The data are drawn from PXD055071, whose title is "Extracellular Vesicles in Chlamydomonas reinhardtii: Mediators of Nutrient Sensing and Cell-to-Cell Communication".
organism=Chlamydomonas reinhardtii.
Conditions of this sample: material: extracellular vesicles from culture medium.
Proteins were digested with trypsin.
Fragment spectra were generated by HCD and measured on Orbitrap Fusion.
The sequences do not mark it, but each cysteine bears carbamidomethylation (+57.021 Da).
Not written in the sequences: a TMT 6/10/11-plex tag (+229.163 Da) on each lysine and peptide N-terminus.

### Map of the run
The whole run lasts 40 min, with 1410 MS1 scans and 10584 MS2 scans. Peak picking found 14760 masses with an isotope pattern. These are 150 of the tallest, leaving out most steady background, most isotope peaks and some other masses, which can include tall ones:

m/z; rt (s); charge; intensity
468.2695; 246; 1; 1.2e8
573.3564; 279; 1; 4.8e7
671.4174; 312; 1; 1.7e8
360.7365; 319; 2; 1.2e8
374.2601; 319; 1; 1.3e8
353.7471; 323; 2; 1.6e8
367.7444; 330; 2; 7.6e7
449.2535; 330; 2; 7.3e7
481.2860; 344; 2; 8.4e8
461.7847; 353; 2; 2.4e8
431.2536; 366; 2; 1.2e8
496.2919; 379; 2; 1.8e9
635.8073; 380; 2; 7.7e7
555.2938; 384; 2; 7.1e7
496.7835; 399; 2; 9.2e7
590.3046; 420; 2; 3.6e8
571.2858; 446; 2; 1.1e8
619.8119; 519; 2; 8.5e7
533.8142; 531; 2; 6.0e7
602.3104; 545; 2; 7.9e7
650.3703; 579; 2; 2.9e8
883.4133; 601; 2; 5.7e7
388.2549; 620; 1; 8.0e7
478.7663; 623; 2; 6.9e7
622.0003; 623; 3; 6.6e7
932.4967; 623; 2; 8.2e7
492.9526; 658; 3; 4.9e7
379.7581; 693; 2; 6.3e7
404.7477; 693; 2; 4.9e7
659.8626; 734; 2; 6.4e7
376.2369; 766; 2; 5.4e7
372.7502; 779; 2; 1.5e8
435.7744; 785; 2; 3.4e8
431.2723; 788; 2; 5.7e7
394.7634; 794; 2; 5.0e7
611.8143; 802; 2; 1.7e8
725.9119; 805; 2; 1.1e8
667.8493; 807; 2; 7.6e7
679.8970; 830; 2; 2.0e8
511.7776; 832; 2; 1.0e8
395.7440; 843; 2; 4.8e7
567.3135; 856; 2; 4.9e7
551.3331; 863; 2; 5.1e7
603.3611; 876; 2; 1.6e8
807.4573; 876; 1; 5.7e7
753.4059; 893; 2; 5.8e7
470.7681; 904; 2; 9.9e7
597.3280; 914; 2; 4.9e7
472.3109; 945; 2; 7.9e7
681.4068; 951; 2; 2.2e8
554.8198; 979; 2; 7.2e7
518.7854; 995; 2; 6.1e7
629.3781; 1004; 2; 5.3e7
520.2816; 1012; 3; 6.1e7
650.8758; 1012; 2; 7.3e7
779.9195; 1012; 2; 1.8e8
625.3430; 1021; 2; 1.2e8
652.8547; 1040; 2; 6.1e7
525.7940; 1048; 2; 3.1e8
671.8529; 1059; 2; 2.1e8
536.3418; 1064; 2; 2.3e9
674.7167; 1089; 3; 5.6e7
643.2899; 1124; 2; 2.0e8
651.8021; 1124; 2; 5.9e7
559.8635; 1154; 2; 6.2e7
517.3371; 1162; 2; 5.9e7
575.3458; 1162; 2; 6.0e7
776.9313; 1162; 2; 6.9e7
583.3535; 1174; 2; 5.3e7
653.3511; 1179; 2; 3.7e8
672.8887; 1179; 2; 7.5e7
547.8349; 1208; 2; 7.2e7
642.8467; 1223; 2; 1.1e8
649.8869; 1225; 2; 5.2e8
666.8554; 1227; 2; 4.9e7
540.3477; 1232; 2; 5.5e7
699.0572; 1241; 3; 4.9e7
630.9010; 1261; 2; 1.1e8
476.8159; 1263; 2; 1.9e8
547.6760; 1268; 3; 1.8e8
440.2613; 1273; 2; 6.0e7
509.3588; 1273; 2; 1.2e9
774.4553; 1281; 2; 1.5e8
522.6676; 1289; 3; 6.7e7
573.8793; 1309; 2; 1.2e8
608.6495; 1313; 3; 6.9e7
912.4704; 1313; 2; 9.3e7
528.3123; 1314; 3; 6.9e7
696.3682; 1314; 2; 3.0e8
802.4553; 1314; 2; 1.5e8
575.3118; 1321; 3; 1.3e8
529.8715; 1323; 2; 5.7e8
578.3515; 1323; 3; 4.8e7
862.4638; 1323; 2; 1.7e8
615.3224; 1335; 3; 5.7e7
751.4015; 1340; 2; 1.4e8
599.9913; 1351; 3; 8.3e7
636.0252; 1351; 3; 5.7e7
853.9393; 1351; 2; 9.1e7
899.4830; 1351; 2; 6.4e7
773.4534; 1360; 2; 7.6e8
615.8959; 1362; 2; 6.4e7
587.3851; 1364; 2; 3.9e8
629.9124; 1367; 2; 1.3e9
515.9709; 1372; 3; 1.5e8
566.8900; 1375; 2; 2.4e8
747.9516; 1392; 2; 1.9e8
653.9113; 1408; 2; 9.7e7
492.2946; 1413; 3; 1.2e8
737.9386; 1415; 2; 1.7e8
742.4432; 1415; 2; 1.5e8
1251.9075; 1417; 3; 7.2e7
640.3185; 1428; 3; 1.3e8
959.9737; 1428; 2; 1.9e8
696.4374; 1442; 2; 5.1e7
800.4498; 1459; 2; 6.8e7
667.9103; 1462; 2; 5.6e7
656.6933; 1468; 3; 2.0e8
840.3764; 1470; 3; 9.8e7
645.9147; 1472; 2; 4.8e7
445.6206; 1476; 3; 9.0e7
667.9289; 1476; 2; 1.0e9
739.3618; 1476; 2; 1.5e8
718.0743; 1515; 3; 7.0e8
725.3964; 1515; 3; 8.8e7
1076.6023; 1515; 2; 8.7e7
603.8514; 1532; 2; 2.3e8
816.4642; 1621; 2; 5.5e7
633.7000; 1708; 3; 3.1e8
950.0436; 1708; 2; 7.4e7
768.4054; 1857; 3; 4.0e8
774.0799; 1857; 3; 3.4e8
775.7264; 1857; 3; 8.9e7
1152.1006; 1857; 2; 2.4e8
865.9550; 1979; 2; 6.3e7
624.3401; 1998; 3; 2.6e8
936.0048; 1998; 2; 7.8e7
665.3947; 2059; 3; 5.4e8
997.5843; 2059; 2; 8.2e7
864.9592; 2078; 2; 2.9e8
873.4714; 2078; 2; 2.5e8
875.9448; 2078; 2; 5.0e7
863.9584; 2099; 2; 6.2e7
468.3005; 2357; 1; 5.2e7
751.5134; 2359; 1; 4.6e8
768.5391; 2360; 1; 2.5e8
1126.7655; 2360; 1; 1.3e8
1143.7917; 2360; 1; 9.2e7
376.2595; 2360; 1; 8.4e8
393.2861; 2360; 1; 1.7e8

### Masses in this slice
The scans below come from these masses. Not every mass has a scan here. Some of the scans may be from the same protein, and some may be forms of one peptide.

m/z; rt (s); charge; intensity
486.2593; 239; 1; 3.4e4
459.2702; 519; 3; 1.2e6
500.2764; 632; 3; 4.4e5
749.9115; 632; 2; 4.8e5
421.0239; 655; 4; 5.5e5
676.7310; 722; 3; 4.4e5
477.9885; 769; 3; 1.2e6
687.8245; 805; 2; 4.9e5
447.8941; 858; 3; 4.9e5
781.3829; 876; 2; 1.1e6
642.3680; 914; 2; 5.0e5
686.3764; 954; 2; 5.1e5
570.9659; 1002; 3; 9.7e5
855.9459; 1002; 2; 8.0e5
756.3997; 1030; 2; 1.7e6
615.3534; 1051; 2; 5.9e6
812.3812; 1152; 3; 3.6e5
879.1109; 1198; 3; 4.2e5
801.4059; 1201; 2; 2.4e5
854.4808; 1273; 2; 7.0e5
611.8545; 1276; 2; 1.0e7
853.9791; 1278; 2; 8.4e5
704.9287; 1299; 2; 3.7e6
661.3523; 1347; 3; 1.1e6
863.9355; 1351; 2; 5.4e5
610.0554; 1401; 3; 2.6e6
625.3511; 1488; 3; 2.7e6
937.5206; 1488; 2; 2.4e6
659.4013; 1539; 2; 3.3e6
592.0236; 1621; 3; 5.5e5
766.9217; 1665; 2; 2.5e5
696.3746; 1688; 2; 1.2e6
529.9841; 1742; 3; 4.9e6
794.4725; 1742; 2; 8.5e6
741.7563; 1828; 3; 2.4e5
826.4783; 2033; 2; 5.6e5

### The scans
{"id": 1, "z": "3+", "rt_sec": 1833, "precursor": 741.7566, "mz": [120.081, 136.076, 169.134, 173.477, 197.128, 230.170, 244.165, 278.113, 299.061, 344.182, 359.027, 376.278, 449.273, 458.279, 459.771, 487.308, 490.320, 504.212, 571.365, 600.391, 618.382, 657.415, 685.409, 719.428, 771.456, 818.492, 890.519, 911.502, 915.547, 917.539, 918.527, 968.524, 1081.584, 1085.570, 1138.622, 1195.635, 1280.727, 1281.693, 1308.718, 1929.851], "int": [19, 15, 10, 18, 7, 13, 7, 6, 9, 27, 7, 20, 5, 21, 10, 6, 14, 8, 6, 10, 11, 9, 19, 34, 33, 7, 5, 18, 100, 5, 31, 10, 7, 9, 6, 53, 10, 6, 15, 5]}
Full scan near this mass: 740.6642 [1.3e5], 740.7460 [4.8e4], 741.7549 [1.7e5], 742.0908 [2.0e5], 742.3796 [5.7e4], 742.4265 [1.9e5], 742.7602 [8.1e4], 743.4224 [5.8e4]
Ion assignments: 376.278 (y1 +K), 490.320 (y2 +N), 618.382 (y3 +Q), 719.428 (y4 +T), 818.492 (y5 +V), 915.547 (y6 +P), 458.279 (y6++), 487.308 (b3 +GVT), 600.391 (b4 +I), 657.415 (b5 +G), 771.456 (b6 +N), 918.527 (b7 +F), 1081.584 (b8 +Y), 1138.622 (b9 +G), 1195.635 (b10 +G), 1308.718 (b11 +I), 449.273 (y6-H2O++), 1280.727 (a11), 169.134 (internal-PV-CO), 197.128 (internal-PV), 278.113 (internal-YGG), 120.081 (imm F), 136.076 (imm Y), 230.170 (cleaved tag)
Proposed sequence: GVTIGNFYGGIPVTQNK
P(correct): 99%
Runners-up: none close
Protein: RNA helicase (CHLRE_17g719000v5, A8JIJ1)

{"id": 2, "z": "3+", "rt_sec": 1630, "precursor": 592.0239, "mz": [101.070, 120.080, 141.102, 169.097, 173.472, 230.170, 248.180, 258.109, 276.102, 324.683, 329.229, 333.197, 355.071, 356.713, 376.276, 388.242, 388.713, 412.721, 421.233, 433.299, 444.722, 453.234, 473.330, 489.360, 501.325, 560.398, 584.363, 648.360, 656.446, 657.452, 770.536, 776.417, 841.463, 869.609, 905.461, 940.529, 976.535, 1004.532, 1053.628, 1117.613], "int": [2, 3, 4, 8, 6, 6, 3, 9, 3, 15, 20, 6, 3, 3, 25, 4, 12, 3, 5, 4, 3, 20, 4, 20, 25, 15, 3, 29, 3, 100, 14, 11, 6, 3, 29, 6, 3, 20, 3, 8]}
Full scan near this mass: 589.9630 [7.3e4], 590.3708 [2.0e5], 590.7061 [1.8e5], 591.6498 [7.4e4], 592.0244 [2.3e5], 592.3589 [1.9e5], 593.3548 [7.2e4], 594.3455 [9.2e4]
Ion assignments: 376.276 (y1 +K), 489.360 (y2 +I), 560.398 (y3 +A), 657.452 (y4 +P), 329.229 (y4++), 770.536 (y5 +L), 869.609 (y6 +V), 388.242 (b2 +SA), 501.325 (b3 +I), 648.360 (b4 +M[Oxidation]), 776.417 (b5 +Q), 905.461 (b6 +E), 1004.532 (b7 +V), 1117.613 (b8 +L), 584.363 (b4-CH4SO), 841.463 (b6-CH4SO), 940.529 (b7-CH4SO), 473.330 (a3), 976.535 (a7), 141.102 (internal-PA-CO), 169.097 (internal-PA), 258.109 (internal-QE), 276.102 (internal-M[Oxidation]Q), 101.070 (imm Q), 230.170 (cleaved tag)
Proposed sequence: SAIM[Oxidation]QEVLPAIK
P(correct): 99%
Runners-up: none close
Protein: ABC transporter, multidrug resistance associated protein (CHLRE_02g097800v5, A0A2K3E226)

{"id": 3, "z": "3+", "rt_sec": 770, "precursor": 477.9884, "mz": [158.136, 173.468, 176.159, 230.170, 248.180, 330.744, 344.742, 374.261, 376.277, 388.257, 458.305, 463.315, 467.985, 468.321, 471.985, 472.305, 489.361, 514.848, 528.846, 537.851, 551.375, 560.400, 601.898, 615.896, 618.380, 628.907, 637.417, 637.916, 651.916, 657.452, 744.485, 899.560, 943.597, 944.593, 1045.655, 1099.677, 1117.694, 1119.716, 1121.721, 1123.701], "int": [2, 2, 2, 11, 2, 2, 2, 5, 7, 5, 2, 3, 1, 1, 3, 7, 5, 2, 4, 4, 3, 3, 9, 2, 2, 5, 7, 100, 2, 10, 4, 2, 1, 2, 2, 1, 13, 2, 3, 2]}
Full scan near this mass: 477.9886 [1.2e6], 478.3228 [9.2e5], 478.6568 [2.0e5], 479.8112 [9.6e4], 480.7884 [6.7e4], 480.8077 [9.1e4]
Ion assignments: 376.277 (y1 +K), 489.361 (y2 +L), 560.400 (y3 +A), 657.452 (y4 +P), 744.485 (y5 +S), 551.375 (y6++ +K), 344.742 (b2++ +TK), 388.257 (b3++ +S), 943.597 (b5 +PA), 472.305 (b5++), 528.846 (b6++ +L), 471.985 (p-H2O+++), 230.170 (cleaved tag), 944.593 (b5 isotope)
Proposed sequence: TKSPALK
P(correct): 99%
Runners-up: none close
Protein: Small ribosomal subunit protein uS12c (rps12, P14149)

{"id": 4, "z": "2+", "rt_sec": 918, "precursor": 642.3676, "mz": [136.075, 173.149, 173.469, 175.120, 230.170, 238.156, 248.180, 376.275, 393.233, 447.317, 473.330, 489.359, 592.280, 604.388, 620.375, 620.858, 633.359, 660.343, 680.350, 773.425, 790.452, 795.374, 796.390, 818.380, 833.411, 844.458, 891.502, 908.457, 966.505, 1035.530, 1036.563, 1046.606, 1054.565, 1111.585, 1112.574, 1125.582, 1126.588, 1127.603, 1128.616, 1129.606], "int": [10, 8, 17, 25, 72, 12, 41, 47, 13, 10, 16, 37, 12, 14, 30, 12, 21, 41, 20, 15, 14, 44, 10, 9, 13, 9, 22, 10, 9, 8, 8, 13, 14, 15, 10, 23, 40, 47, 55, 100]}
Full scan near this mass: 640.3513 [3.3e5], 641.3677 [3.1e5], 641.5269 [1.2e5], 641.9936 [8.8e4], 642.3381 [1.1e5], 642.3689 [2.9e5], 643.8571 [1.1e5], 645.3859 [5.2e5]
Ion assignments: 376.275 (y1 +K), 489.359 (y2 +I), 604.388 (y3 +D), 790.452 (y5 +AD), 891.502 (y6 +T), 393.233 (b1 +Y), 680.350 (b4 +TAD), 795.374 (b5 +D), 908.457 (b6 +I), 773.425 (y5-NH3), 633.359 (p-H2O++), 136.075 (imm Y), 230.170 (cleaved tag)
Proposed sequence: YTADDIK
P(correct): 99%
Runners-up: none close
Protein: J domain-containing protein (CHLRE_02g110250v5, A0A2K3E2V5)

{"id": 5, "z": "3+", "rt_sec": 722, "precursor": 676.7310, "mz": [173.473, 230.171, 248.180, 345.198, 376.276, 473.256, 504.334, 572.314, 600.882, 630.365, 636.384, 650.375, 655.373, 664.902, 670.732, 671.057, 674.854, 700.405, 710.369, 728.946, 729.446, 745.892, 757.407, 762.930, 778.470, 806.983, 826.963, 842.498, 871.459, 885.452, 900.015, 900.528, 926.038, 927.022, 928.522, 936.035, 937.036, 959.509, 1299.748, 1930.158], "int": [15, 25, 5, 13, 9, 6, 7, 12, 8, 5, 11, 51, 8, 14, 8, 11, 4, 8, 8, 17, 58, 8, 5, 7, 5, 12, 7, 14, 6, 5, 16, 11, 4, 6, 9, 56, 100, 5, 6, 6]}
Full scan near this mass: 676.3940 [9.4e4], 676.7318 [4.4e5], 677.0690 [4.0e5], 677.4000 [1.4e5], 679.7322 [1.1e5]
Ion assignments: 376.276 (y1 +K), 504.334 (y3 +GA), 729.446 (y6 +PGA), 600.882 (y9++ +GGK), 636.384 (y10++ +A), 664.902 (y11++ +G), 728.946 (y13++ +GA), 778.470 (y14++ +V), 806.983 (y15++ +G), 842.498 (y16++ +A), 345.198 (b1 +D), 473.256 (b3 +AG), 572.314 (b4 +V), 757.407 (b7 +GAG), 885.452 (b9 +AG), 1299.748 (b11 +GK), 650.375 (b11++), 762.930 (b14++ +PGA), 826.963 (b16++ +GA), 670.732 (p-H2O+++), 671.057 (p-NH3+++), 230.171 (cleaved tag)
Proposed sequence: DAGVGAGAGGKPGAGAK
P(correct): 99%
Runners-up: none close
Protein: Uncharacterized protein (CHLRE_08g382605v5, A0A2K3DI61)

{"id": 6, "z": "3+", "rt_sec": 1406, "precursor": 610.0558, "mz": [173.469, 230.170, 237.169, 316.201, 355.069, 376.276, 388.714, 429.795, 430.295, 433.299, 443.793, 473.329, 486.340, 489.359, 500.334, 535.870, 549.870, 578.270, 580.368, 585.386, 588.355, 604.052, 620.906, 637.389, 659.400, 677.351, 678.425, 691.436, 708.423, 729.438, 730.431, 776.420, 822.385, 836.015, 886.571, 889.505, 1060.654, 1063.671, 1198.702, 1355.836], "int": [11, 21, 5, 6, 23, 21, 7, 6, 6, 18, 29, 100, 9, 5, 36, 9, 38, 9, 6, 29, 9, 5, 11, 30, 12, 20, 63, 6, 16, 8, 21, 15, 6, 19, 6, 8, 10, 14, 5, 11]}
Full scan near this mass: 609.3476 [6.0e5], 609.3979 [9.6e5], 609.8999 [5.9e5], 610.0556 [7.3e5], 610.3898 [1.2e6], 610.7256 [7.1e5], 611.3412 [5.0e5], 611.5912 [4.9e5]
Ion assignments: 376.276 (y1 +K), 473.329 (y2 +P), 237.169 (y2++), 588.355 (y3 +D), 659.400 (y4 +A), 730.431 (y5 +A), 886.571 (b4), 443.793 (b4++), 500.334 (b5++ +L), 549.870 (b6++ +V), 585.386 (b7++ +A), 620.906 (b8++ +A), 1355.836 (b9 +D), 678.425 (b9++), 604.052 (p-H2O+++), 230.170 (cleaved tag)
Proposed sequence: KLGELVAADPK
P(correct): 99%
Runners-up: none close
Protein: protein disulfide-isomerase (CHLRE_01g033550v5, A8HQT1)
Probable co-eluting peptide: GGSM[Oxidation]VVLTQAGFGK, 3+, precursor 609.35. Ions: 433.299 (y2), 580.368 (y3), 637.389 (y4), 677.351 (b5), 708.423 (y5), 776.420 (b6), 889.505 (b7)

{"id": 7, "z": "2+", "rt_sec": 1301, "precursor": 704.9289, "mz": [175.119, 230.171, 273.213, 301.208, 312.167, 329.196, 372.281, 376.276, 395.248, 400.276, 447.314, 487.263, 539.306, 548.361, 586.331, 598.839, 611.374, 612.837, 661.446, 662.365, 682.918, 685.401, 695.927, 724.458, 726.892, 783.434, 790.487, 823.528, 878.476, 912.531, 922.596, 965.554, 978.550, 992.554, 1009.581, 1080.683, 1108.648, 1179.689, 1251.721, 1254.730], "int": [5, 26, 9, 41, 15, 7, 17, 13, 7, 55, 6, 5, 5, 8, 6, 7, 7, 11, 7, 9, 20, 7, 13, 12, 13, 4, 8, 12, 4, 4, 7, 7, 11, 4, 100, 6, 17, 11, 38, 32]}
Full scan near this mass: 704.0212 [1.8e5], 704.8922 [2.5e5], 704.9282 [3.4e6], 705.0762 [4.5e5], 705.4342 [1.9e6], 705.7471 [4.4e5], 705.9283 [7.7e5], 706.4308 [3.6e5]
Ion assignments: 175.119 (y1 +R), 329.196 (y3 +PG), 487.263 (y5 +GT), 586.331 (y6 +V), 685.401 (y7 +V), 912.531 (y9 +NI), 1009.581 (y10 +P), 1108.648 (y11 +V), 301.208 (b1 +A), 400.276 (b2 +V), 611.374 (b4 +PN), 724.458 (b5 +I), 823.528 (b6 +V), 922.596 (b7 +V), 312.167 (y3-NH3), 992.554 (y10-NH3), 273.213 (a1), 372.281 (a2), 695.927 (p-H2O++), 230.171 (cleaved tag)
Proposed sequence: AVPNIVVGTPGR
P(correct): 99%
Runners-up: none close
Protein: RNA helicase (CHLRE_17g719000v5, A8JIJ1)

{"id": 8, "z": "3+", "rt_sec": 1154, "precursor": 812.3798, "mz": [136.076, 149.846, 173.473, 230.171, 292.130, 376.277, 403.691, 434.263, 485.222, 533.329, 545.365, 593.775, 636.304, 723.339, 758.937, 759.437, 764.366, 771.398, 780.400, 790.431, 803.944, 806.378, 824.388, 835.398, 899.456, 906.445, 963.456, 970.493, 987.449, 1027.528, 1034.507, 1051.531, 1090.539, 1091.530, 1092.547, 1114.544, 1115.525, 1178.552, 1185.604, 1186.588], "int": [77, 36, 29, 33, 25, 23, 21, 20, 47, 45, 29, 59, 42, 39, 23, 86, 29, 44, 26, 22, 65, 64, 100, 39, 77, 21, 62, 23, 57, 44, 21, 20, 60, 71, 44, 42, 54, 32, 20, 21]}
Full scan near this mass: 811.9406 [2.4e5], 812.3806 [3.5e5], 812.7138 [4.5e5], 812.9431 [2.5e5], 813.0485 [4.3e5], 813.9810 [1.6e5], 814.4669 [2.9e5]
Ion assignments: 764.366 (y6), 835.398 (y7 +A), 906.445 (y8 +A), 963.456 (y9 +G), 1034.507 (y10 +A), 1091.530 (y11 +G), 1178.552 (y12 +S), 806.378 (y16++), 636.304 (b3 +M[Oxidation]CV), 723.339 (b4 +S), 824.388 (b5 +T), 987.449 (b6 +Y), 1115.525 (b7 +Q), 771.398 (y7-CH4SO), 899.456 (y9-CH4SO), 1027.528 (y11-CH4SO), 292.130 (internal-YQ), 136.076 (imm Y), 230.171 (cleaved tag)
Proposed sequence: M[Oxidation]CVSTYQAASGAGAAAM[Oxidation]EELR
P(correct): 99%
Runners-up: none close
Protein: aspartate-semialdehyde dehydrogenase (CHLRE_09g389689v5, A8J173)

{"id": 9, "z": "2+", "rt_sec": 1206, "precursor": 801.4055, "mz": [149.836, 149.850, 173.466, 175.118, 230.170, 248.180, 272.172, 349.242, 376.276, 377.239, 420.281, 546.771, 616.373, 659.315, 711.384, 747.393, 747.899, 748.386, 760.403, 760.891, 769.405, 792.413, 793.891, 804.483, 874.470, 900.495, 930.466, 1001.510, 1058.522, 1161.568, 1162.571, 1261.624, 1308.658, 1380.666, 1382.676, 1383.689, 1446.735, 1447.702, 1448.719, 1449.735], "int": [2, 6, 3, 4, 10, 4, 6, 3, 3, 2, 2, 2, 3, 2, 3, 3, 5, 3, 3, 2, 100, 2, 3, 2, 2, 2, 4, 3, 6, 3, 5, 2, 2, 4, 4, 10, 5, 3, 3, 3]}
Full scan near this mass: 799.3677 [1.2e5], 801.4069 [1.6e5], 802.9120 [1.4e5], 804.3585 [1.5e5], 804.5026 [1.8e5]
Ion assignments: 175.118 (y1 +R), 616.373 (y6), 377.239 (b1 +F), 900.495 (y10-CH4SO), 1161.568 (y12-CH4SO), 349.242 (a1), 769.405 (p-CH4SO++), 230.170 (cleaved tag), 1162.571 (y12-CH4SO isotope)
Proposed sequence: FCTGGM[Oxidation]SLGAISR
P(correct): 90%
Runners-up: none close
Protein: glutamate synthase (ferredoxin) (CHLRE_12g514050v5, A0A2K3D3L7)

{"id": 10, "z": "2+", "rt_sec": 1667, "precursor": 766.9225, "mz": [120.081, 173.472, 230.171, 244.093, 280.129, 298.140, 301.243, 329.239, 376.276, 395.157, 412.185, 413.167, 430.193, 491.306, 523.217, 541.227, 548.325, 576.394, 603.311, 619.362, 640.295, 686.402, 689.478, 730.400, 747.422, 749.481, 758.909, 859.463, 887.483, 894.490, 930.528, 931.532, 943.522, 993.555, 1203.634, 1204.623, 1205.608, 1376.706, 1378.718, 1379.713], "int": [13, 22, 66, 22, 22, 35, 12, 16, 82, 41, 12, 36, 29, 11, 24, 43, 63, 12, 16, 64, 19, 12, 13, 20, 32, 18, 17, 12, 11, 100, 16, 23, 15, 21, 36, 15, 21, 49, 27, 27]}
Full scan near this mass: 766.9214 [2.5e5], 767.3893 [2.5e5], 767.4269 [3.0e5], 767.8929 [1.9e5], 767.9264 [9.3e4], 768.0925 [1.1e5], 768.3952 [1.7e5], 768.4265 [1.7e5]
Ion assignments: 376.276 (y1 +K), 686.402 (y3 +YF), 930.528 (y5 +PF), 329.239 (b1 +V), 603.311 (b3 +NC), 301.243 (a1), 120.081 (imm F), 230.171 (cleaved tag)
Proposed sequence: VNCPFYFK
P(correct): 95%
Runners-up: none close
Protein: Uncharacterized protein (CHLRE_06g250950v5, A8HYQ9)

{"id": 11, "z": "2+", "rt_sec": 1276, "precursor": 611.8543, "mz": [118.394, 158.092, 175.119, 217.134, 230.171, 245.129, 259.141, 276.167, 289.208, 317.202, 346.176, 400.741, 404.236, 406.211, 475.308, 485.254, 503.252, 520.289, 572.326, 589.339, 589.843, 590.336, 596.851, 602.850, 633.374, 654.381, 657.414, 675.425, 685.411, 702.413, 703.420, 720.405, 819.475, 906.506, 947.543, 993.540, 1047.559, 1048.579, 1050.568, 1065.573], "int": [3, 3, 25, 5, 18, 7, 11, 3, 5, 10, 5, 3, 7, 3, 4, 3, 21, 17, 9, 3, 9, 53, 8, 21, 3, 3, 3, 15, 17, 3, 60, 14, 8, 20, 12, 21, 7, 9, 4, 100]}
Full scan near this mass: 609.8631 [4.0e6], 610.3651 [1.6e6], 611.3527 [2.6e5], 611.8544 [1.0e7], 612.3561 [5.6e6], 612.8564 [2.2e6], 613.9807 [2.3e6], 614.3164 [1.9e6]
Ion assignments: 175.119 (y1 +R), 276.167 (y2 +T), 520.289 (y4 +PF), 633.374 (y5 +I), 720.405 (y6 +S), 819.475 (y7 +V), 906.506 (y8 +S), 317.202 (b1 +S), 404.236 (b2 +S), 590.336 (b4 +VS), 703.420 (b5 +I), 947.543 (b7 +PF), 158.092 (y1-NH3), 259.141 (y2-NH3), 406.211 (y3-NH3), 572.326 (b4-H2O), 685.411 (b5-H2O), 289.208 (a1), 475.308 (a3), 675.425 (a5), 602.850 (p-H2O++), 217.134 (internal-PF-CO), 245.129 (internal-PF), 346.176 (internal-PFT), 230.171 (cleaved tag)
Proposed sequence: SSVSIPFTR
P(correct): 99%
Runners-up: none close
Protein: Small ribosomal subunit protein uS8c (rps8, P59775)

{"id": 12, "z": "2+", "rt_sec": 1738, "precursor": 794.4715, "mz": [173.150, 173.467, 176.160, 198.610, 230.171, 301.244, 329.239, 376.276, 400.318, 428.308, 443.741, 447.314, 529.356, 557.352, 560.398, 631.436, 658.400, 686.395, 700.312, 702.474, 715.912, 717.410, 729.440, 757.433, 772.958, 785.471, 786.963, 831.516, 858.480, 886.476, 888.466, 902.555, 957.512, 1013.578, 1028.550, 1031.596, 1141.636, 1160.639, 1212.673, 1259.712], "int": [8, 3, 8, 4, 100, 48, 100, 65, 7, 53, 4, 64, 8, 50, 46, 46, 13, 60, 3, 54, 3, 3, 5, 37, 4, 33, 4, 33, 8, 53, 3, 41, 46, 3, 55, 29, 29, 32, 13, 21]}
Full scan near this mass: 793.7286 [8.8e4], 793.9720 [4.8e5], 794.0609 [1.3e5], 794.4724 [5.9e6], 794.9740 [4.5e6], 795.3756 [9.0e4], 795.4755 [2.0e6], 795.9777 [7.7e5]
Ion assignments: 376.276 (y1 +K), 447.314 (y2 +A), 560.398 (y3 +L), 631.436 (y4 +A), 702.474 (y5 +A), 831.516 (y6 +E), 902.555 (y7 +A), 1031.596 (y8 +E), 1160.639 (y9 +E), 1259.712 (y10 +V), 329.239 (b1 +V), 428.308 (b2 +V), 557.352 (b3 +E), 686.395 (b4 +E), 757.433 (b5 +A), 886.476 (b6 +E), 957.512 (b7 +A), 1028.550 (b8 +A), 1141.636 (b9 +L), 1212.673 (b10 +A), 1013.578 (y8-H2O), 301.244 (a1), 400.318 (a2), 529.356 (a3), 658.400 (a4), 729.440 (a5), 858.480 (a6), 785.471 (p-H2O++), 230.171 (cleaved tag)
Proposed sequence: VVEEAEAALAK
P(correct): 99%
Runners-up: none close
Protein: protein disulfide-isomerase (CHLRE_01g033550v5, A8HQT1)

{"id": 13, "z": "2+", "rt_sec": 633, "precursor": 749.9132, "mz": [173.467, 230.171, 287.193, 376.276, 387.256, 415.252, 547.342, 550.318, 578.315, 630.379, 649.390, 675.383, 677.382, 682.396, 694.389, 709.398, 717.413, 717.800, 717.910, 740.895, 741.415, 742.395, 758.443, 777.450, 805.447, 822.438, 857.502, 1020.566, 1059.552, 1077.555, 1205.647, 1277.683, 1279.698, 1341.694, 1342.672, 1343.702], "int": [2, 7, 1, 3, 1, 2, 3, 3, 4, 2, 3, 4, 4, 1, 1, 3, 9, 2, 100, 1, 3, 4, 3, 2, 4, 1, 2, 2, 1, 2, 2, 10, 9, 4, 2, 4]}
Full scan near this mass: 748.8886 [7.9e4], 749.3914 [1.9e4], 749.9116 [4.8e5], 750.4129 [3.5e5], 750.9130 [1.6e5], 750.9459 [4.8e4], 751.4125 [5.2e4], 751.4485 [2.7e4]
Ion assignments: 376.276 (y1 +K), 547.342 (y3 +GN), 822.438 (y5 +QM[Oxidation]), 287.193 (b1 +G), 415.252 (b3 +GA), 578.315 (b4 +Y), 677.382 (b5 +V), 805.447 (b6 +Q), 630.379 (y4-CH4SO), 758.443 (y5-CH4SO), 857.502 (y6-CH4SO), 1020.566 (y7-CH4SO), 1059.552 (b9-CH4SO), 387.256 (a3), 550.318 (a4), 649.390 (a5), 777.450 (a6), 717.910 (p-CH4SO++), 230.171 (cleaved tag)
Proposed sequence: GGAYVQM[Oxidation]GNK
P(correct): 90%
Runners-up: none close
Protein: Disease resistance R13L4/SHOC-2-like LRR domain-containing protein (CHLRE_12g503600v5, A0A2K3D326)

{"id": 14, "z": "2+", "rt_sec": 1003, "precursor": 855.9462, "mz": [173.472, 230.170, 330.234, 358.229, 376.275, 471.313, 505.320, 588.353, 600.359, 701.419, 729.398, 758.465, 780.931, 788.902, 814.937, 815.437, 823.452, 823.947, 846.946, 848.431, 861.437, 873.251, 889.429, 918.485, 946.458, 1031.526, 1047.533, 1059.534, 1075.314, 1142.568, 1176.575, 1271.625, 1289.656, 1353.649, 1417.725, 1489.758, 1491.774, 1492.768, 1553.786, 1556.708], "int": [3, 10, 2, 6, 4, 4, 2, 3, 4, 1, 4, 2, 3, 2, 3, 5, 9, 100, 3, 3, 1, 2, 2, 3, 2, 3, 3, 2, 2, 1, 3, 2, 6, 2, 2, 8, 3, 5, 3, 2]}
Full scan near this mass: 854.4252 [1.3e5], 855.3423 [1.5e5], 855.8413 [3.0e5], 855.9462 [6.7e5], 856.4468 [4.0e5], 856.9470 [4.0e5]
Ion assignments: 376.275 (y1 +K), 505.320 (y2 +E), 1353.649 (y9), 358.229 (b1 +Q), 471.313 (b2 +L), 600.359 (b3 +E), 729.398 (b4 +E), 889.429 (b5 +C), 946.458 (b6 +G), 1059.534 (b7 +L), 588.353 (y3-CH4SO), 758.465 (y5-CH4SO), 1047.533 (y7-CH4SO), 1176.575 (y8-CH4SO), 1289.656 (y9-CH4SO), 1142.568 (b8-CH4SO), 330.234 (a1), 861.437 (a5), 823.947 (p-CH4SO++), 846.946 (p-H2O++), 230.170 (cleaved tag)
Proposed sequence: QLEECGLM[Oxidation]EK
P(correct): 99%
Runners-up: none close
Protein: Small ribosomal subunit protein eS19 (CHLRE_02g106600v5, A8I403)

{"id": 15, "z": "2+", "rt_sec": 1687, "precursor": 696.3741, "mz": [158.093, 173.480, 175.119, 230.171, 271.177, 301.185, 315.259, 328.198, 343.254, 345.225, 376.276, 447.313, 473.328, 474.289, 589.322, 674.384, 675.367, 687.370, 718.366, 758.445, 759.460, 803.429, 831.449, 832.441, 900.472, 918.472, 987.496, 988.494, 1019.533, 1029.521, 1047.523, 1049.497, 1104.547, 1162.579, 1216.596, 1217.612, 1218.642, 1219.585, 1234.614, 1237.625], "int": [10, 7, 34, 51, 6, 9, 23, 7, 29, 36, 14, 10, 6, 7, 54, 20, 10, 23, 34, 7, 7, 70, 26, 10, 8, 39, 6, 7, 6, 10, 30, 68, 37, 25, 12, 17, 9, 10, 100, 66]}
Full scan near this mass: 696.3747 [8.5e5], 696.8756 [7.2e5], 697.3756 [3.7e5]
Ion assignments: 175.119 (y1 +R), 345.225 (y3 +GL), 674.384 (y6 +LSE), 803.429 (y7 +E), 1049.497 (y9 +MD), 343.254 (b1 +I), 589.322 (b3 +MD), 718.366 (b4 +E), 831.449 (b5 +L), 1047.523 (b7 +SE), 1104.547 (b8 +G), 158.093 (y1-NH3), 271.177 (y2-NH3), 328.198 (y3-NH3), 900.472 (b6-H2O), 1029.521 (b7-H2O), 315.259 (a1), 1019.533 (a7), 687.370 (p-H2O++), 230.171 (cleaved tag)
Proposed sequence: IMDELSEGLR
P(correct): 99%
Runners-up: none close
Protein: alanine--glyoxylate transaminase (CHLRE_06g294650v5, A8JFJ2)

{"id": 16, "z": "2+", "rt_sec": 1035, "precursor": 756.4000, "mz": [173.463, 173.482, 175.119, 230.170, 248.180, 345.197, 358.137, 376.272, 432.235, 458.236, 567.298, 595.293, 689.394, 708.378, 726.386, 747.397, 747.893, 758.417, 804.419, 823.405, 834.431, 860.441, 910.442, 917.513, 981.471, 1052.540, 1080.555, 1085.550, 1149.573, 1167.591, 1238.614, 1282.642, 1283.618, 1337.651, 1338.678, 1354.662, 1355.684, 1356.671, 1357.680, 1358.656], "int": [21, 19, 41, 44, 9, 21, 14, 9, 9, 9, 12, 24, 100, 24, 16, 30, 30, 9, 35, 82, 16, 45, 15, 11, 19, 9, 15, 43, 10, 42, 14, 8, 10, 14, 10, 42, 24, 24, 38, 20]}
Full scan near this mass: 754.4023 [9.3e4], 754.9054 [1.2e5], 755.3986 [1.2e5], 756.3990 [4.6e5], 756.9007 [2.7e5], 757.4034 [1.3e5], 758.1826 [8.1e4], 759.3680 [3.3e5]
Ion assignments: 175.119 (y1 +R), 689.394 (y7), 804.419 (y8 +N[Deamidated]), 917.513 (y9 +L), 345.197 (b1 +D), 432.235 (b2 +S), 595.293 (b3 +Y), 708.378 (b4 +L), 823.405 (b5 +N[Deamidated]), 910.442 (b6 +S), 981.471 (b7 +A), 1080.555 (b8 +V), 1167.591 (b9 +S), 1238.614 (b10 +A), 1149.573 (b9-H2O), 567.298 (a3), 747.397 (p-H2O++), 747.893 (p-NH3++), 230.170 (cleaved tag)
Proposed sequence: DSYLN[Deamidated]SAVSAVR
P(correct): 99%
Runners-up: none close
Protein: Chitin-binding type-2 domain-containing protein (CHLRE_08g363100v5, A0A2K3DGN6)

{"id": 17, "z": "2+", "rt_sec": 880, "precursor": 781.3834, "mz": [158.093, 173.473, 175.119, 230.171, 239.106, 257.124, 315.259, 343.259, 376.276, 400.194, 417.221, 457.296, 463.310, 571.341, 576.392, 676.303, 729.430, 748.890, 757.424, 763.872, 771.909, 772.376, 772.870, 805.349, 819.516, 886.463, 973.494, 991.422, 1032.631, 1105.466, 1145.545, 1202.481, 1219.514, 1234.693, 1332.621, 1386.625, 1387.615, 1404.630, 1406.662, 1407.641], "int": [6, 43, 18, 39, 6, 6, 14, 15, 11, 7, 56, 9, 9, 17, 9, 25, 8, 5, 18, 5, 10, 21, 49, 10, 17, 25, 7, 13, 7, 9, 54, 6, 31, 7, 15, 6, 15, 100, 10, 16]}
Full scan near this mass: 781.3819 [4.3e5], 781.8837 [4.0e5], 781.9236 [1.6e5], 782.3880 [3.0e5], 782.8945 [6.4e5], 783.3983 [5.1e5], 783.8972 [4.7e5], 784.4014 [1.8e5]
Ion assignments: 175.119 (y1 +R), 417.221 (y3 +QN), 676.303 (y6 +SGD), 805.349 (y7 +E), 991.422 (y8 +W), 1105.466 (y9 +N), 1219.514 (y10 +N), 343.259 (b1 +L), 457.296 (b2 +N), 571.341 (b3 +N), 757.424 (b4 +W), 886.463 (b5 +E), 973.494 (b6 +S), 1145.545 (b8 +GD), 158.093 (y1-NH3), 400.194 (y3-NH3), 1202.481 (y10-NH3), 315.259 (a1), 729.430 (a4), 772.376 (p-H2O++), 772.870 (p-NH3++), 230.171 (cleaved tag)
Proposed sequence: LNNWESGDQNR
P(correct): 99%
Runners-up: none close
Protein: Pherophorin domain-containing protein (CHLRE_01g049826v5, A0A2K3E7Y9)

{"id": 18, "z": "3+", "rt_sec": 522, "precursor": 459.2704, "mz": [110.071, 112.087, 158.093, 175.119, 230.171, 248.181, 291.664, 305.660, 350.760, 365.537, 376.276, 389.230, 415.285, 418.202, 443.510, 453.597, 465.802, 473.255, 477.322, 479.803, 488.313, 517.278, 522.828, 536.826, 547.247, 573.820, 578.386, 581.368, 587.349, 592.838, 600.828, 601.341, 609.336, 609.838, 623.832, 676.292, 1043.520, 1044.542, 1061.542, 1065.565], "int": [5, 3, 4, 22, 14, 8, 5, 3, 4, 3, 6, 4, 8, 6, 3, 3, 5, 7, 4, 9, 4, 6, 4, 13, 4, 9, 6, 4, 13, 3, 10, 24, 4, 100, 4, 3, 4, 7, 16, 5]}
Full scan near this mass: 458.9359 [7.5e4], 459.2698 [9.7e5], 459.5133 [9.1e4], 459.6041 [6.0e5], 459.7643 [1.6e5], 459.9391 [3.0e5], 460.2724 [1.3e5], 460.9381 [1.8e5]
Ion assignments: 175.119 (y1 +R), 418.202 (y3 +NE), 547.247 (y4 +E), 676.292 (y5 +E), 517.278 (y6++ +K), 350.760 (b2++ +LK), 415.285 (b3++ +E), 479.803 (b4++ +E), 536.826 (b5++ +N), 601.341 (b6++ +E), 158.093 (y1-NH3), 592.838 (b6-NH3++), 453.597 (p-NH3+++), 112.087 (imm R-NH3), 230.171 (cleaved tag)
Proposed sequence: LKEENER
P(correct): 99%
Runners-up: none close
Protein: BZIP domain-containing protein (CHLRE_10g438850v5, A0A2K3DAD2)

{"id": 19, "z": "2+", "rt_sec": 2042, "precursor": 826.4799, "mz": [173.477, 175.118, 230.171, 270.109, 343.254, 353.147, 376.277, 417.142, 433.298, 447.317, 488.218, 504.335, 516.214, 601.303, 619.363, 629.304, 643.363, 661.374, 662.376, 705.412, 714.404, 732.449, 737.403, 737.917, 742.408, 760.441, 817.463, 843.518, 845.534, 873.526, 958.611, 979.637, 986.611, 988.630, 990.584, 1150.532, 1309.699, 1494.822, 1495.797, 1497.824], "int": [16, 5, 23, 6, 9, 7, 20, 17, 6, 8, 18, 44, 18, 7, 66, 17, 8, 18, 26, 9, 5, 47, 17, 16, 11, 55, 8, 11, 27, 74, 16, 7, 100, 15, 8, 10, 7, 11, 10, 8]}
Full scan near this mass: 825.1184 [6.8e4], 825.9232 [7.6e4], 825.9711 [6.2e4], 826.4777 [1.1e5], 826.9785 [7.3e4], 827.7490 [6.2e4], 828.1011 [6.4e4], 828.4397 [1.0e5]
Ion assignments: 376.277 (y1 +K), 433.298 (y2 +G), 843.518 (y6), 990.584 (y7 +F), 1309.699 (y10 +FGD), 343.254 (b1 +L), 662.376 (b4 +FGD), 817.463 (p-H2O++), 230.171 (cleaved tag)
Proposed sequence: LFGDFPAIEGK
P(correct): 90%
Runners-up: none close
Protein: F-ATPase gamma subunit (CHLRE_15g635850v5, A0A2K3CWG2)

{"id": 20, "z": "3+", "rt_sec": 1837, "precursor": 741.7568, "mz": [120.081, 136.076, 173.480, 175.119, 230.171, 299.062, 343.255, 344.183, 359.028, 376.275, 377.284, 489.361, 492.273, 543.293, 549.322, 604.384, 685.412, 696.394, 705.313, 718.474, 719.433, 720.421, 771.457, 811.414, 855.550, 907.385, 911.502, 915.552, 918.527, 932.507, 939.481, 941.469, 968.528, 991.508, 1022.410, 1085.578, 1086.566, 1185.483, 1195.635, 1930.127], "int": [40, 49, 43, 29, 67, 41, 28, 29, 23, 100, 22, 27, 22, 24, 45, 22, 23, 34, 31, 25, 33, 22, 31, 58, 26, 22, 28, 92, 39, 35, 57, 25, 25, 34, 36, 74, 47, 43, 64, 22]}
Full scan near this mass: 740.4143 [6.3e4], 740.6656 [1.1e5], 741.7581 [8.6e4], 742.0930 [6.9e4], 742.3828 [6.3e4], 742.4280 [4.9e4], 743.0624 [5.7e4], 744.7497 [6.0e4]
The same precursor as scan 1 and at about the same time. Shared peaks include that scan's b6, b7, b10, y1, y4 and y6.
Ion assignments: 376.275 (y1 +K), 719.433 (y4 +TQN), 915.552 (y6 +PV), 771.457 (b6), 918.527 (b7 +F), 1195.635 (b10 +YGG), 120.081 (imm F), 136.076 (imm Y), 230.171 (cleaved tag)
Proposed sequence: GVTIGNFYGGIPVTQNK
P(correct): 90%
Runners-up: none close
Protein: RNA helicase (CHLRE_17g719000v5, A8JIJ1)

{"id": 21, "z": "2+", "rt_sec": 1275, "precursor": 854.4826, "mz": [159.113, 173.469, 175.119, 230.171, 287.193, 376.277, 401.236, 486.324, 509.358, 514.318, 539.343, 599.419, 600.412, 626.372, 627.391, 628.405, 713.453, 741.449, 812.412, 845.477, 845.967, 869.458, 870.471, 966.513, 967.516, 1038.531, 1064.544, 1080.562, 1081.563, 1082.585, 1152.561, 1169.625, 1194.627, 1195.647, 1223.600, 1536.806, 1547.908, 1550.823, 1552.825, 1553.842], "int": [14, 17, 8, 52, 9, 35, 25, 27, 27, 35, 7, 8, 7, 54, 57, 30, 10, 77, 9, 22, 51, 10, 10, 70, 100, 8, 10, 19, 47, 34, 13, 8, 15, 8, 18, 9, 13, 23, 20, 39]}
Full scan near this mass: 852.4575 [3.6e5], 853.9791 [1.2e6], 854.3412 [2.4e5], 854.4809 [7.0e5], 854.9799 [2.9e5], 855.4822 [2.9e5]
Ion assignments: 376.277 (y1 +K), 539.343 (y2 +Y), 626.372 (y3 +S), 869.458 (y6 +GAD), 966.513 (y7 +P), 1080.562 (y8 +N), 287.193 (b1 +G), 401.236 (b2 +N), 514.318 (b3 +L), 741.449 (b5 +LN), 486.324 (a3), 713.453 (a5), 230.171 (cleaved tag), 967.516 (y7 isotope), 1081.563 (y8 isotope)
Proposed sequence: GNLLNPGADSYK via the M+1 peak
P(correct): 99%
Runners-up: none close
Protein: glutamate synthase (ferredoxin) (CHLRE_12g514050v5, A0A2K3D3L7)

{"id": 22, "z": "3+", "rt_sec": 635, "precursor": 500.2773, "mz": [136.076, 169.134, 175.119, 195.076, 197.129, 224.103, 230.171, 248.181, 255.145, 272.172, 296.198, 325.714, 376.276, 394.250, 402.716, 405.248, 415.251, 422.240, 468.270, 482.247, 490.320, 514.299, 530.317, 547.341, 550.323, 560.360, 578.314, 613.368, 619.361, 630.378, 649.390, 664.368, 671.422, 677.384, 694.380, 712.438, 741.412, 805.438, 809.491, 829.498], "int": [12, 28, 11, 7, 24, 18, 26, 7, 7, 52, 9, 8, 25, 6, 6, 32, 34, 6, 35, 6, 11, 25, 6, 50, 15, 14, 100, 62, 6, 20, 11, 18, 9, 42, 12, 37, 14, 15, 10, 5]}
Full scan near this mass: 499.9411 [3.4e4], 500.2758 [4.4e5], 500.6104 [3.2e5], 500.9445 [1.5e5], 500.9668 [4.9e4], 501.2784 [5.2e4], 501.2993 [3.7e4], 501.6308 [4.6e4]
Same neutral mass as scan 13, at another charge and at about the same time. The peaks in common include scan 13's b3, b4, b5, b6, y1 and y3.
Ion assignments: 376.276 (y1 +K), 490.320 (y2 +N), 547.341 (y3 +G), 694.380 (y4 +M[Oxidation]), 415.251 (b3 +GGA), 578.314 (b4 +Y), 677.384 (b5 +V), 805.438 (b6 +Q), 530.317 (y3-NH3), 630.378 (y4-CH4SO), 550.323 (a4), 649.390 (a5), 136.076 (imm Y), 230.171 (cleaved tag)
Proposed sequence: GGAYVQM[Oxidation]GNK
P(correct): 99%
Runners-up: none close
Protein: Disease resistance R13L4/SHOC-2-like LRR domain-containing protein (CHLRE_12g503600v5, A0A2K3D326)

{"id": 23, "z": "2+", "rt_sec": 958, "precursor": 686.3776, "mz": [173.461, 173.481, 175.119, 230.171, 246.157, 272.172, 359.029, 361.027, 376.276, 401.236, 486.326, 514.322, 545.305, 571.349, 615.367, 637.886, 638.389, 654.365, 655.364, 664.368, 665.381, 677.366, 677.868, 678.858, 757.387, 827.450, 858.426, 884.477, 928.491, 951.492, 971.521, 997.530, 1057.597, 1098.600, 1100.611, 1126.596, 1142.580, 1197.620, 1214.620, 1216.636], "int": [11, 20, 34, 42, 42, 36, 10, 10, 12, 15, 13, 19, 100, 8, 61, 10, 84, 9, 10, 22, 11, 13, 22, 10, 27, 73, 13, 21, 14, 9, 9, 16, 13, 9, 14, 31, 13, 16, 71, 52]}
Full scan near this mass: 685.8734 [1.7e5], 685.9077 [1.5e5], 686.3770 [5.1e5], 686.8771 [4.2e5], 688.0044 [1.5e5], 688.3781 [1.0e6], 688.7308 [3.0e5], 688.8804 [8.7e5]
Ion assignments: 175.119 (y1 +R), 246.157 (y2 +A), 545.305 (y5 +GLE), 757.387 (y7 +PD), 858.426 (y8 +T), 971.521 (y9 +L), 401.236 (b2 +GN), 514.322 (b3 +L), 615.367 (b4 +T), 827.450 (b6 +PD), 884.477 (b7 +G), 1126.596 (b9 +LE), 1197.620 (b10 +A), 486.326 (a3), 1098.600 (a9), 677.366 (p-H2O++), 677.868 (p-NH3++), 230.171 (cleaved tag)
Proposed sequence: GNLTPDGLEAR
P(correct): 99%
Runners-up: none close
Protein: Uncharacterized protein (CHLRE_07g327900v5, A0A2K3DJP6)

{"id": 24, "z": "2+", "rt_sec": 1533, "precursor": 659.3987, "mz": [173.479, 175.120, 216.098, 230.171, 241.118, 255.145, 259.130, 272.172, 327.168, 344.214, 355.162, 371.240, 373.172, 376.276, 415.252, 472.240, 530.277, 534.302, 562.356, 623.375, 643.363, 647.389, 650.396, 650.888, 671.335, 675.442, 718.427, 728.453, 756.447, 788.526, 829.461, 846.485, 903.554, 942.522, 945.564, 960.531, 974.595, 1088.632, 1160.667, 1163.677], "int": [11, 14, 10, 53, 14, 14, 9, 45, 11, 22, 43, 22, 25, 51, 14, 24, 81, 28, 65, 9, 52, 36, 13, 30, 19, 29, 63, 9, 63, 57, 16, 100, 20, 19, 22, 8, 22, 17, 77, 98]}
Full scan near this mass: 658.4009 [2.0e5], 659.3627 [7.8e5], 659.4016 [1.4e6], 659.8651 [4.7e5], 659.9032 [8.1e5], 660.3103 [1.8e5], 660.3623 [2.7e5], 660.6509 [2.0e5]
Ion assignments: 376.276 (y1 +K), 562.356 (y2 +W), 675.442 (y3 +I), 788.526 (y4 +L), 903.554 (y5 +D), 974.595 (y6 +A), 344.214 (b1 +N), 415.252 (b2 +A), 530.277 (b3 +D), 643.363 (b4 +L), 756.447 (b5 +I), 942.522 (b6 +W), 728.453 (a5), 650.396 (p-H2O++), 650.888 (p-NH3++), 230.171 (cleaved tag)
Proposed sequence: NADLIWK
P(correct): 99%
Runners-up: none close
Protein: Chitin-binding type-2 domain-containing protein (CHLRE_08g363100v5, A0A2K3DGN6)

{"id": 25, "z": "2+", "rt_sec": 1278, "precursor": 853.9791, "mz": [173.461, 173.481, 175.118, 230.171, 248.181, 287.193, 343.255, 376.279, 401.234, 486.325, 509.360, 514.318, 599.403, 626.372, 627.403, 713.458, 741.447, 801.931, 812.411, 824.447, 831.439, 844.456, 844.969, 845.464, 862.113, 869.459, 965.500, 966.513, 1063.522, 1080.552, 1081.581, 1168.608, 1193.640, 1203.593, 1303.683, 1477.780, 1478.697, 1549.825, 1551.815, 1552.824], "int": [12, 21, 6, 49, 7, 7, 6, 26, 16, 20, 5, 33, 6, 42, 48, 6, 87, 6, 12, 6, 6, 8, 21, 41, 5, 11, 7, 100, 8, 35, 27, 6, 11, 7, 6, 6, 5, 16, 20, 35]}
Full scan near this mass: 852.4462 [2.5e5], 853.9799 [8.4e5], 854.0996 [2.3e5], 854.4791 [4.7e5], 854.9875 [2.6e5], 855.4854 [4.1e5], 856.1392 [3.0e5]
Ion assignments: 376.279 (y1 +K), 626.372 (y3 +SY), 869.459 (y6 +GAD), 966.513 (y7 +P), 1080.552 (y8 +N), 1193.640 (y9 +L), 287.193 (b1 +G), 401.234 (b2 +N), 514.318 (b3 +L), 627.403 (b4 +L), 741.447 (b5 +N), 1081.581 (b9), 1168.608 (b10 +S), 1063.522 (y8-NH3), 486.325 (a3), 844.969 (p-H2O++), 845.464 (p-NH3++), 230.171 (cleaved tag)
Proposed sequence: GNLLNPGADSYK
P(correct): 99%
Runners-up: none close
Protein: glutamate synthase (ferredoxin) (CHLRE_12g514050v5, A0A2K3D3L7)

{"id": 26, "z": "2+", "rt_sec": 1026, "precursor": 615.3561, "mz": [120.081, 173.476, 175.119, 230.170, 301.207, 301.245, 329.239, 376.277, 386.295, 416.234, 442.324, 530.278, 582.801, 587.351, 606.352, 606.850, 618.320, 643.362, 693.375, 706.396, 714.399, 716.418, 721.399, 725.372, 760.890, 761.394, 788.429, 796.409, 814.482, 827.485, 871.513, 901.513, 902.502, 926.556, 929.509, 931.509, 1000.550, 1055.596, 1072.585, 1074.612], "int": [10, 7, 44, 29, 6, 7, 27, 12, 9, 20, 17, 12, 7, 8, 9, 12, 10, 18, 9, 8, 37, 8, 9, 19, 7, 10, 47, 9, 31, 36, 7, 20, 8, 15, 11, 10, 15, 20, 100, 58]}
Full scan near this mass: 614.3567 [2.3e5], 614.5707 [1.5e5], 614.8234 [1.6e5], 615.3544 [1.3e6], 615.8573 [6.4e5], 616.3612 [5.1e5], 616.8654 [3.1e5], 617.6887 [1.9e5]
Ion assignments: 175.119 (y1 +R), 587.351 (y5), 814.482 (y7 +NI), 929.509 (y8 +D), 301.207 (b1 +A), 416.234 (b2 +D), 530.278 (b3 +N), 643.362 (b4 +I), 714.399 (b5 +A), 827.485 (b6 +L), 926.556 (b7 +V), 1055.596 (b8 +E), 606.352 (p-H2O++), 606.850 (p-NH3++), 230.170 (cleaved tag)
Proposed sequence: ADNIALVER
P(correct): 99%
Runners-up: none close
Protein: Protein CASP (CHLRE_08g382650v5, A0A2K3DI62)

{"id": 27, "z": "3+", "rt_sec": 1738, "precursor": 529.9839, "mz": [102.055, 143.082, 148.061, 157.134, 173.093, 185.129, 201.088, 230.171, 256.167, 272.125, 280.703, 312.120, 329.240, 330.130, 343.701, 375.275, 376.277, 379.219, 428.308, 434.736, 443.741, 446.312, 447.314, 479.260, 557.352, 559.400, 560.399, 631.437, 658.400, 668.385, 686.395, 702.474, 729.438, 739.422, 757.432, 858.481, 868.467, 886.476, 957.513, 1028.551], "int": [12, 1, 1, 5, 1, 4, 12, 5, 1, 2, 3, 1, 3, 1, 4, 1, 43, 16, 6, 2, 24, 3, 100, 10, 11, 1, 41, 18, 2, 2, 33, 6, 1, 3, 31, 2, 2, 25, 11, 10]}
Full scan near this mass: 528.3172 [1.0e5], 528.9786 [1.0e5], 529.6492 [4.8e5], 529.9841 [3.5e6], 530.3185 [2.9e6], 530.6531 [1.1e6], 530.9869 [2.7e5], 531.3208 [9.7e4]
Same neutral mass as scan 12, in a different charge state and at about the same time. Recurring here: scan 12's b6, b7, b8, y1, y2, y3, y4 and y5.
Ion assignments: 376.277 (y1 +K), 447.314 (y2 +A), 560.399 (y3 +L), 280.703 (y3++), 631.437 (y4 +A), 702.474 (y5 +A), 329.240 (b1 +V), 428.308 (b2 +V), 557.352 (b3 +E), 686.395 (b4 +E), 757.432 (b5 +A), 886.476 (b6 +E), 957.513 (b7 +A), 1028.551 (b8 +A), 668.385 (b4-H2O), 739.422 (b5-H2O), 868.467 (b6-H2O), 658.400 (a4), 729.438 (a5), 858.481 (a6), 143.082 (internal-AA), 157.134 (internal-AL-CO), 173.093 (internal-EA-CO), 185.129 (internal-AL), 201.088 (internal-EA), 256.167 (internal-AAL), 272.125 (internal-AEA), 312.120 (internal-EEA-H2O), 330.130 (internal-EEA), 102.055 (imm E), 230.171 (cleaved tag)
Proposed sequence: VVEEAEAALAK
P(correct): 99%
Runners-up: none close
Protein: protein disulfide-isomerase (CHLRE_01g033550v5, A8HQT1)

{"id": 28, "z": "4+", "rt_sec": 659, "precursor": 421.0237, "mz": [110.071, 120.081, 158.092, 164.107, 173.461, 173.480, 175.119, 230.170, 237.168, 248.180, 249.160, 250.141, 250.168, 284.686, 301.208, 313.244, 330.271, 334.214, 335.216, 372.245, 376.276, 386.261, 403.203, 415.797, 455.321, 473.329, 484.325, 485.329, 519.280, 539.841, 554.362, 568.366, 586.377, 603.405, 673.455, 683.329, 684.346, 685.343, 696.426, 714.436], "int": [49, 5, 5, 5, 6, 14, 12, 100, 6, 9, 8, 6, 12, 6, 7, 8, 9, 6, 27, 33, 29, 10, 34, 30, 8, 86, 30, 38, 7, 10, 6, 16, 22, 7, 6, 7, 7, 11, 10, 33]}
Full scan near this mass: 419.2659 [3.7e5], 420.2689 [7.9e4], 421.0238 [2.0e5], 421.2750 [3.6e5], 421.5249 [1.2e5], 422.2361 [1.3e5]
Ion assignments: 376.276 (y1 +K), 473.329 (y2 +P), 237.168 (y2++), 415.797 (y3++ +K), 484.325 (y4++ +H), 301.208 (b1 +A), 372.245 (b2 +A), 485.329 (b3 +L), 586.377 (b4 +T), 714.436 (b5 +Q), 455.321 (y2-H2O), 539.841 (y5-NH3++), 568.366 (b4-H2O), 696.426 (b5-H2O), 110.071 (imm H), 230.170 (cleaved tag)
Proposed sequence: AALTQHKPK
P(correct): 99%
Runners-up: none close
Protein: alanine--glyoxylate transaminase (CHLRE_06g294650v5, A8JFJ2)

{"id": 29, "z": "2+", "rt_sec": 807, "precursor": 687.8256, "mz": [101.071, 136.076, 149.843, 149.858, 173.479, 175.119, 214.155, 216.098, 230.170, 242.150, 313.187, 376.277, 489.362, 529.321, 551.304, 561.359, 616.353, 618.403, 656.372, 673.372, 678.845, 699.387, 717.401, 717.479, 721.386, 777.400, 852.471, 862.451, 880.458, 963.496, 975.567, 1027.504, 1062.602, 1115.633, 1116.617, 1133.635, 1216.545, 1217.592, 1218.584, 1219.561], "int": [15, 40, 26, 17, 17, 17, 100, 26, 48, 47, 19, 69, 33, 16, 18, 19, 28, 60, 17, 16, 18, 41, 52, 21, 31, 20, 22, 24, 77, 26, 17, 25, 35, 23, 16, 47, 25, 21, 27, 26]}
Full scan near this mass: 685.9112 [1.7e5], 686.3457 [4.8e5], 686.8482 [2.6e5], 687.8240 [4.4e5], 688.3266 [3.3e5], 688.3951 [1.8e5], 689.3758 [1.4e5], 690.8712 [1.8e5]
Ion assignments: 529.321 (b3 +IDA), 616.353 (b4 +S), 717.401 (b5 +T), 880.458 (b6 +Y), 1027.504 (b7 +M[Oxidation]), 216.098 (y2-H2O), 699.387 (b5-H2O), 862.451 (b6-H2O), 963.496 (b7-CH4SO), 852.471 (a6), 136.076 (imm Y), 230.170 (cleaved tag)
Proposed sequence: IDASTYM[Oxidation]NTN
P(correct): 99%
Runners-up: none close
Protein: RNA helicase (CHLRE_17g719000v5, A8JIJ1)

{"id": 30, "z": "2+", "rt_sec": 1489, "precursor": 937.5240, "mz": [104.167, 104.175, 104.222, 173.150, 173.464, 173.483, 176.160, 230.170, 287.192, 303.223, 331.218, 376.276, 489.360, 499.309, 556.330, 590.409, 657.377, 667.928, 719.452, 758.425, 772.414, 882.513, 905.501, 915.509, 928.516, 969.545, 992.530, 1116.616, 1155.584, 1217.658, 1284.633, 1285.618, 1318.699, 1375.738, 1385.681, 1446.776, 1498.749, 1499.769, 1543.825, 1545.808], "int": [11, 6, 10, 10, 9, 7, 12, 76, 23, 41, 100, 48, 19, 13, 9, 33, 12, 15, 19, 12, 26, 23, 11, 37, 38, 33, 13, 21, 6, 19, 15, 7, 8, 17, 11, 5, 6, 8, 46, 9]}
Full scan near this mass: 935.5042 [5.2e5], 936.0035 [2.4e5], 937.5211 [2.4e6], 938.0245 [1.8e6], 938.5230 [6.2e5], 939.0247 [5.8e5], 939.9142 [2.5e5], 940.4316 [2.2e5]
Ion assignments: 376.276 (y1 +K), 489.360 (y2 +L), 590.409 (y3 +T), 719.452 (y4 +E), 882.513 (y5 +Y), 969.545 (y6 +S), 1116.616 (y7 +F), 1217.658 (y8 +T), 1318.699 (y9 +T), 1375.738 (y10 +G), 1446.776 (y11 +A), 1543.825 (y12 +P), 772.414 (y12++), 331.218 (b1 +T), 499.309 (b3 +PA), 556.330 (b4 +G), 657.377 (b5 +T), 758.425 (b6 +T), 905.501 (b7 +F), 992.530 (b8 +S), 1155.584 (b9 +Y), 1284.633 (b10 +E), 1385.681 (b11 +T), 303.223 (a1), 928.516 (p-H2O++), 230.170 (cleaved tag)
Proposed sequence: TPAGTTFSYETLK
P(correct): 99%
Runners-up: none close
Protein: alanine--glyoxylate transaminase (CHLRE_06g294650v5, A8JFJ2)

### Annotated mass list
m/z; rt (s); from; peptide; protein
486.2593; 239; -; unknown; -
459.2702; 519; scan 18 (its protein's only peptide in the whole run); LKEENER; BZIP domain-containing protein (A0A2K3DAD2) (rests on one peptide)
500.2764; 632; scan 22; GGAYVQM[Oxidation]GNK; Disease resistance R13L4/SHOC-2-like LRR domain-containing protein (A0A2K3D326)
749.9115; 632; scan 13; GGAYVQM[Oxidation]GNK; Disease resistance R13L4/SHOC-2-like LRR domain-containing protein (A0A2K3D326)
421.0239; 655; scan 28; AALTQHKPK; alanine--glyoxylate transaminase (A8JFJ2)
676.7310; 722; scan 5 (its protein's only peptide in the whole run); DAGVGAGAGGKPGAGAK; Uncharacterized protein (A0A2K3DI61) (rests on one peptide)
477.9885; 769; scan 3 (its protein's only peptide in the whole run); TKSPALK; rps12 (rests on one peptide)
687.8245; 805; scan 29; IDASTYM[Oxidation]NTN; RNA helicase (A8JIJ1)
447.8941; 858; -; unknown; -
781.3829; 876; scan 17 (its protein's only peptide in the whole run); LNNWESGDQNR; Pherophorin domain-containing protein (A0A2K3E7Y9) (rests on one peptide)
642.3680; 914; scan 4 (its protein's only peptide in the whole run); YTADDIK; J domain-containing protein (A0A2K3E2V5) (rests on one peptide)
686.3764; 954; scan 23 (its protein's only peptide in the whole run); GNLTPDGLEAR; Uncharacterized protein (A0A2K3DJP6) (rests on one peptide)
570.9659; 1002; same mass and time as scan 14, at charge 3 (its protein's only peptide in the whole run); QLEECGLM[Oxidation]EK; Small ribosomal subunit protein eS19 (A8I403) (rests on one peptide)
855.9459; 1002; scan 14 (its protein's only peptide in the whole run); QLEECGLM[Oxidation]EK; Small ribosomal subunit protein eS19 (A8I403) (rests on one peptide)
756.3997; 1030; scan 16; DSYLN[Deamidated]SAVSAVR; Chitin-binding type-2 domain-containing protein (A0A2K3DGN6)
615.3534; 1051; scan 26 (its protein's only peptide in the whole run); ADNIALVER; Protein CASP (A0A2K3DI62) (rests on one peptide)
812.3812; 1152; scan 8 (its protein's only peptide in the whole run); M[Oxidation]CVSTYQAASGAGAAAM[Oxidation]EELR; aspartate-semialdehyde dehydrogenase (A8J173) (rests on one peptide)
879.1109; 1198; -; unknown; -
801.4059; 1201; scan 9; FCTGGM[Oxidation]SLGAISR; glutamate synthase (ferredoxin) (A0A2K3D3L7)
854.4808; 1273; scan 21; GNLLNPGADSYK via the M+1 peak; glutamate synthase (ferredoxin) (A0A2K3D3L7)
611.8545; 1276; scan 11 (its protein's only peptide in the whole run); SSVSIPFTR; rps8 (rests on one peptide)
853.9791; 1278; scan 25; GNLLNPGADSYK; glutamate synthase (ferredoxin) (A0A2K3D3L7)
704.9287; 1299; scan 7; AVPNIVVGTPGR; RNA helicase (A8JIJ1)
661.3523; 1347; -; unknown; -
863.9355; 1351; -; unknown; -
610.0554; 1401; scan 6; KLGELVAADPK; protein disulfide-isomerase (A8HQT1)
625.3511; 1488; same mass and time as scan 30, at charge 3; TPAGTTFSYETLK; alanine--glyoxylate transaminase (A8JFJ2)
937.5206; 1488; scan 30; TPAGTTFSYETLK; alanine--glyoxylate transaminase (A8JFJ2)
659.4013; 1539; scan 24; NADLIWK; Chitin-binding type-2 domain-containing protein (A0A2K3DGN6)
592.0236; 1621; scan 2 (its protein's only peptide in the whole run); SAIM[Oxidation]QEVLPAIK; ABC transporter, multidrug resistance associated protein (A0A2K3E226) (rests on one peptide)
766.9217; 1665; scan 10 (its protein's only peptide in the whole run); VNCPFYFK; Uncharacterized protein (A8HYQ9) (rests on one peptide)
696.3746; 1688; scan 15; IMDELSEGLR; alanine--glyoxylate transaminase (A8JFJ2)
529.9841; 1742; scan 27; VVEEAEAALAK; protein disulfide-isomerase (A8HQT1)
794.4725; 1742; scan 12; VVEEAEAALAK; protein disulfide-isomerase (A8HQT1)
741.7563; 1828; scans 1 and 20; GVTIGNFYGGIPVTQNK; RNA helicase (A8JIJ1)
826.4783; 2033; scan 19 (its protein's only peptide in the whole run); LFGDFPAIEGK; F-ATPase gamma subunit (A0A2K3CWG2) (rests on one peptide)

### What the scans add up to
- Scans 1, 7, 20 and 29: 3 peptides of RNA helicase (CHLRE_17g719000v5, A8JIJ1). These scans cover residues 137-153, 159-170 and 426-435 of its 435 residues.
- Scans 6, 12 and 27: 2 peptides of protein disulfide-isomerase (CHLRE_01g033550v5, A8HQT1). These scans cover residues 73-83 and 177-187 of its 254 residues.
- Scans 9, 21 and 25: 2 peptides of glutamate synthase (ferredoxin) (CHLRE_12g514050v5, A0A2K3D3L7). These scans cover residues 637-648 and 977-989 of its 1629 residues.
- Scans 15, 28 and 30: 3 peptides of alanine--glyoxylate transaminase (CHLRE_06g294650v5, A8JFJ2). These scans cover residues 89-98 and 161-182 of its 422 residues.
- Scans 16 and 24: 2 peptides of Chitin-binding type-2 domain-containing protein (CHLRE_08g363100v5, A0A2K3DGN6). These scans cover residues 1263-1269 and 1287-1298 of its 1838 residues.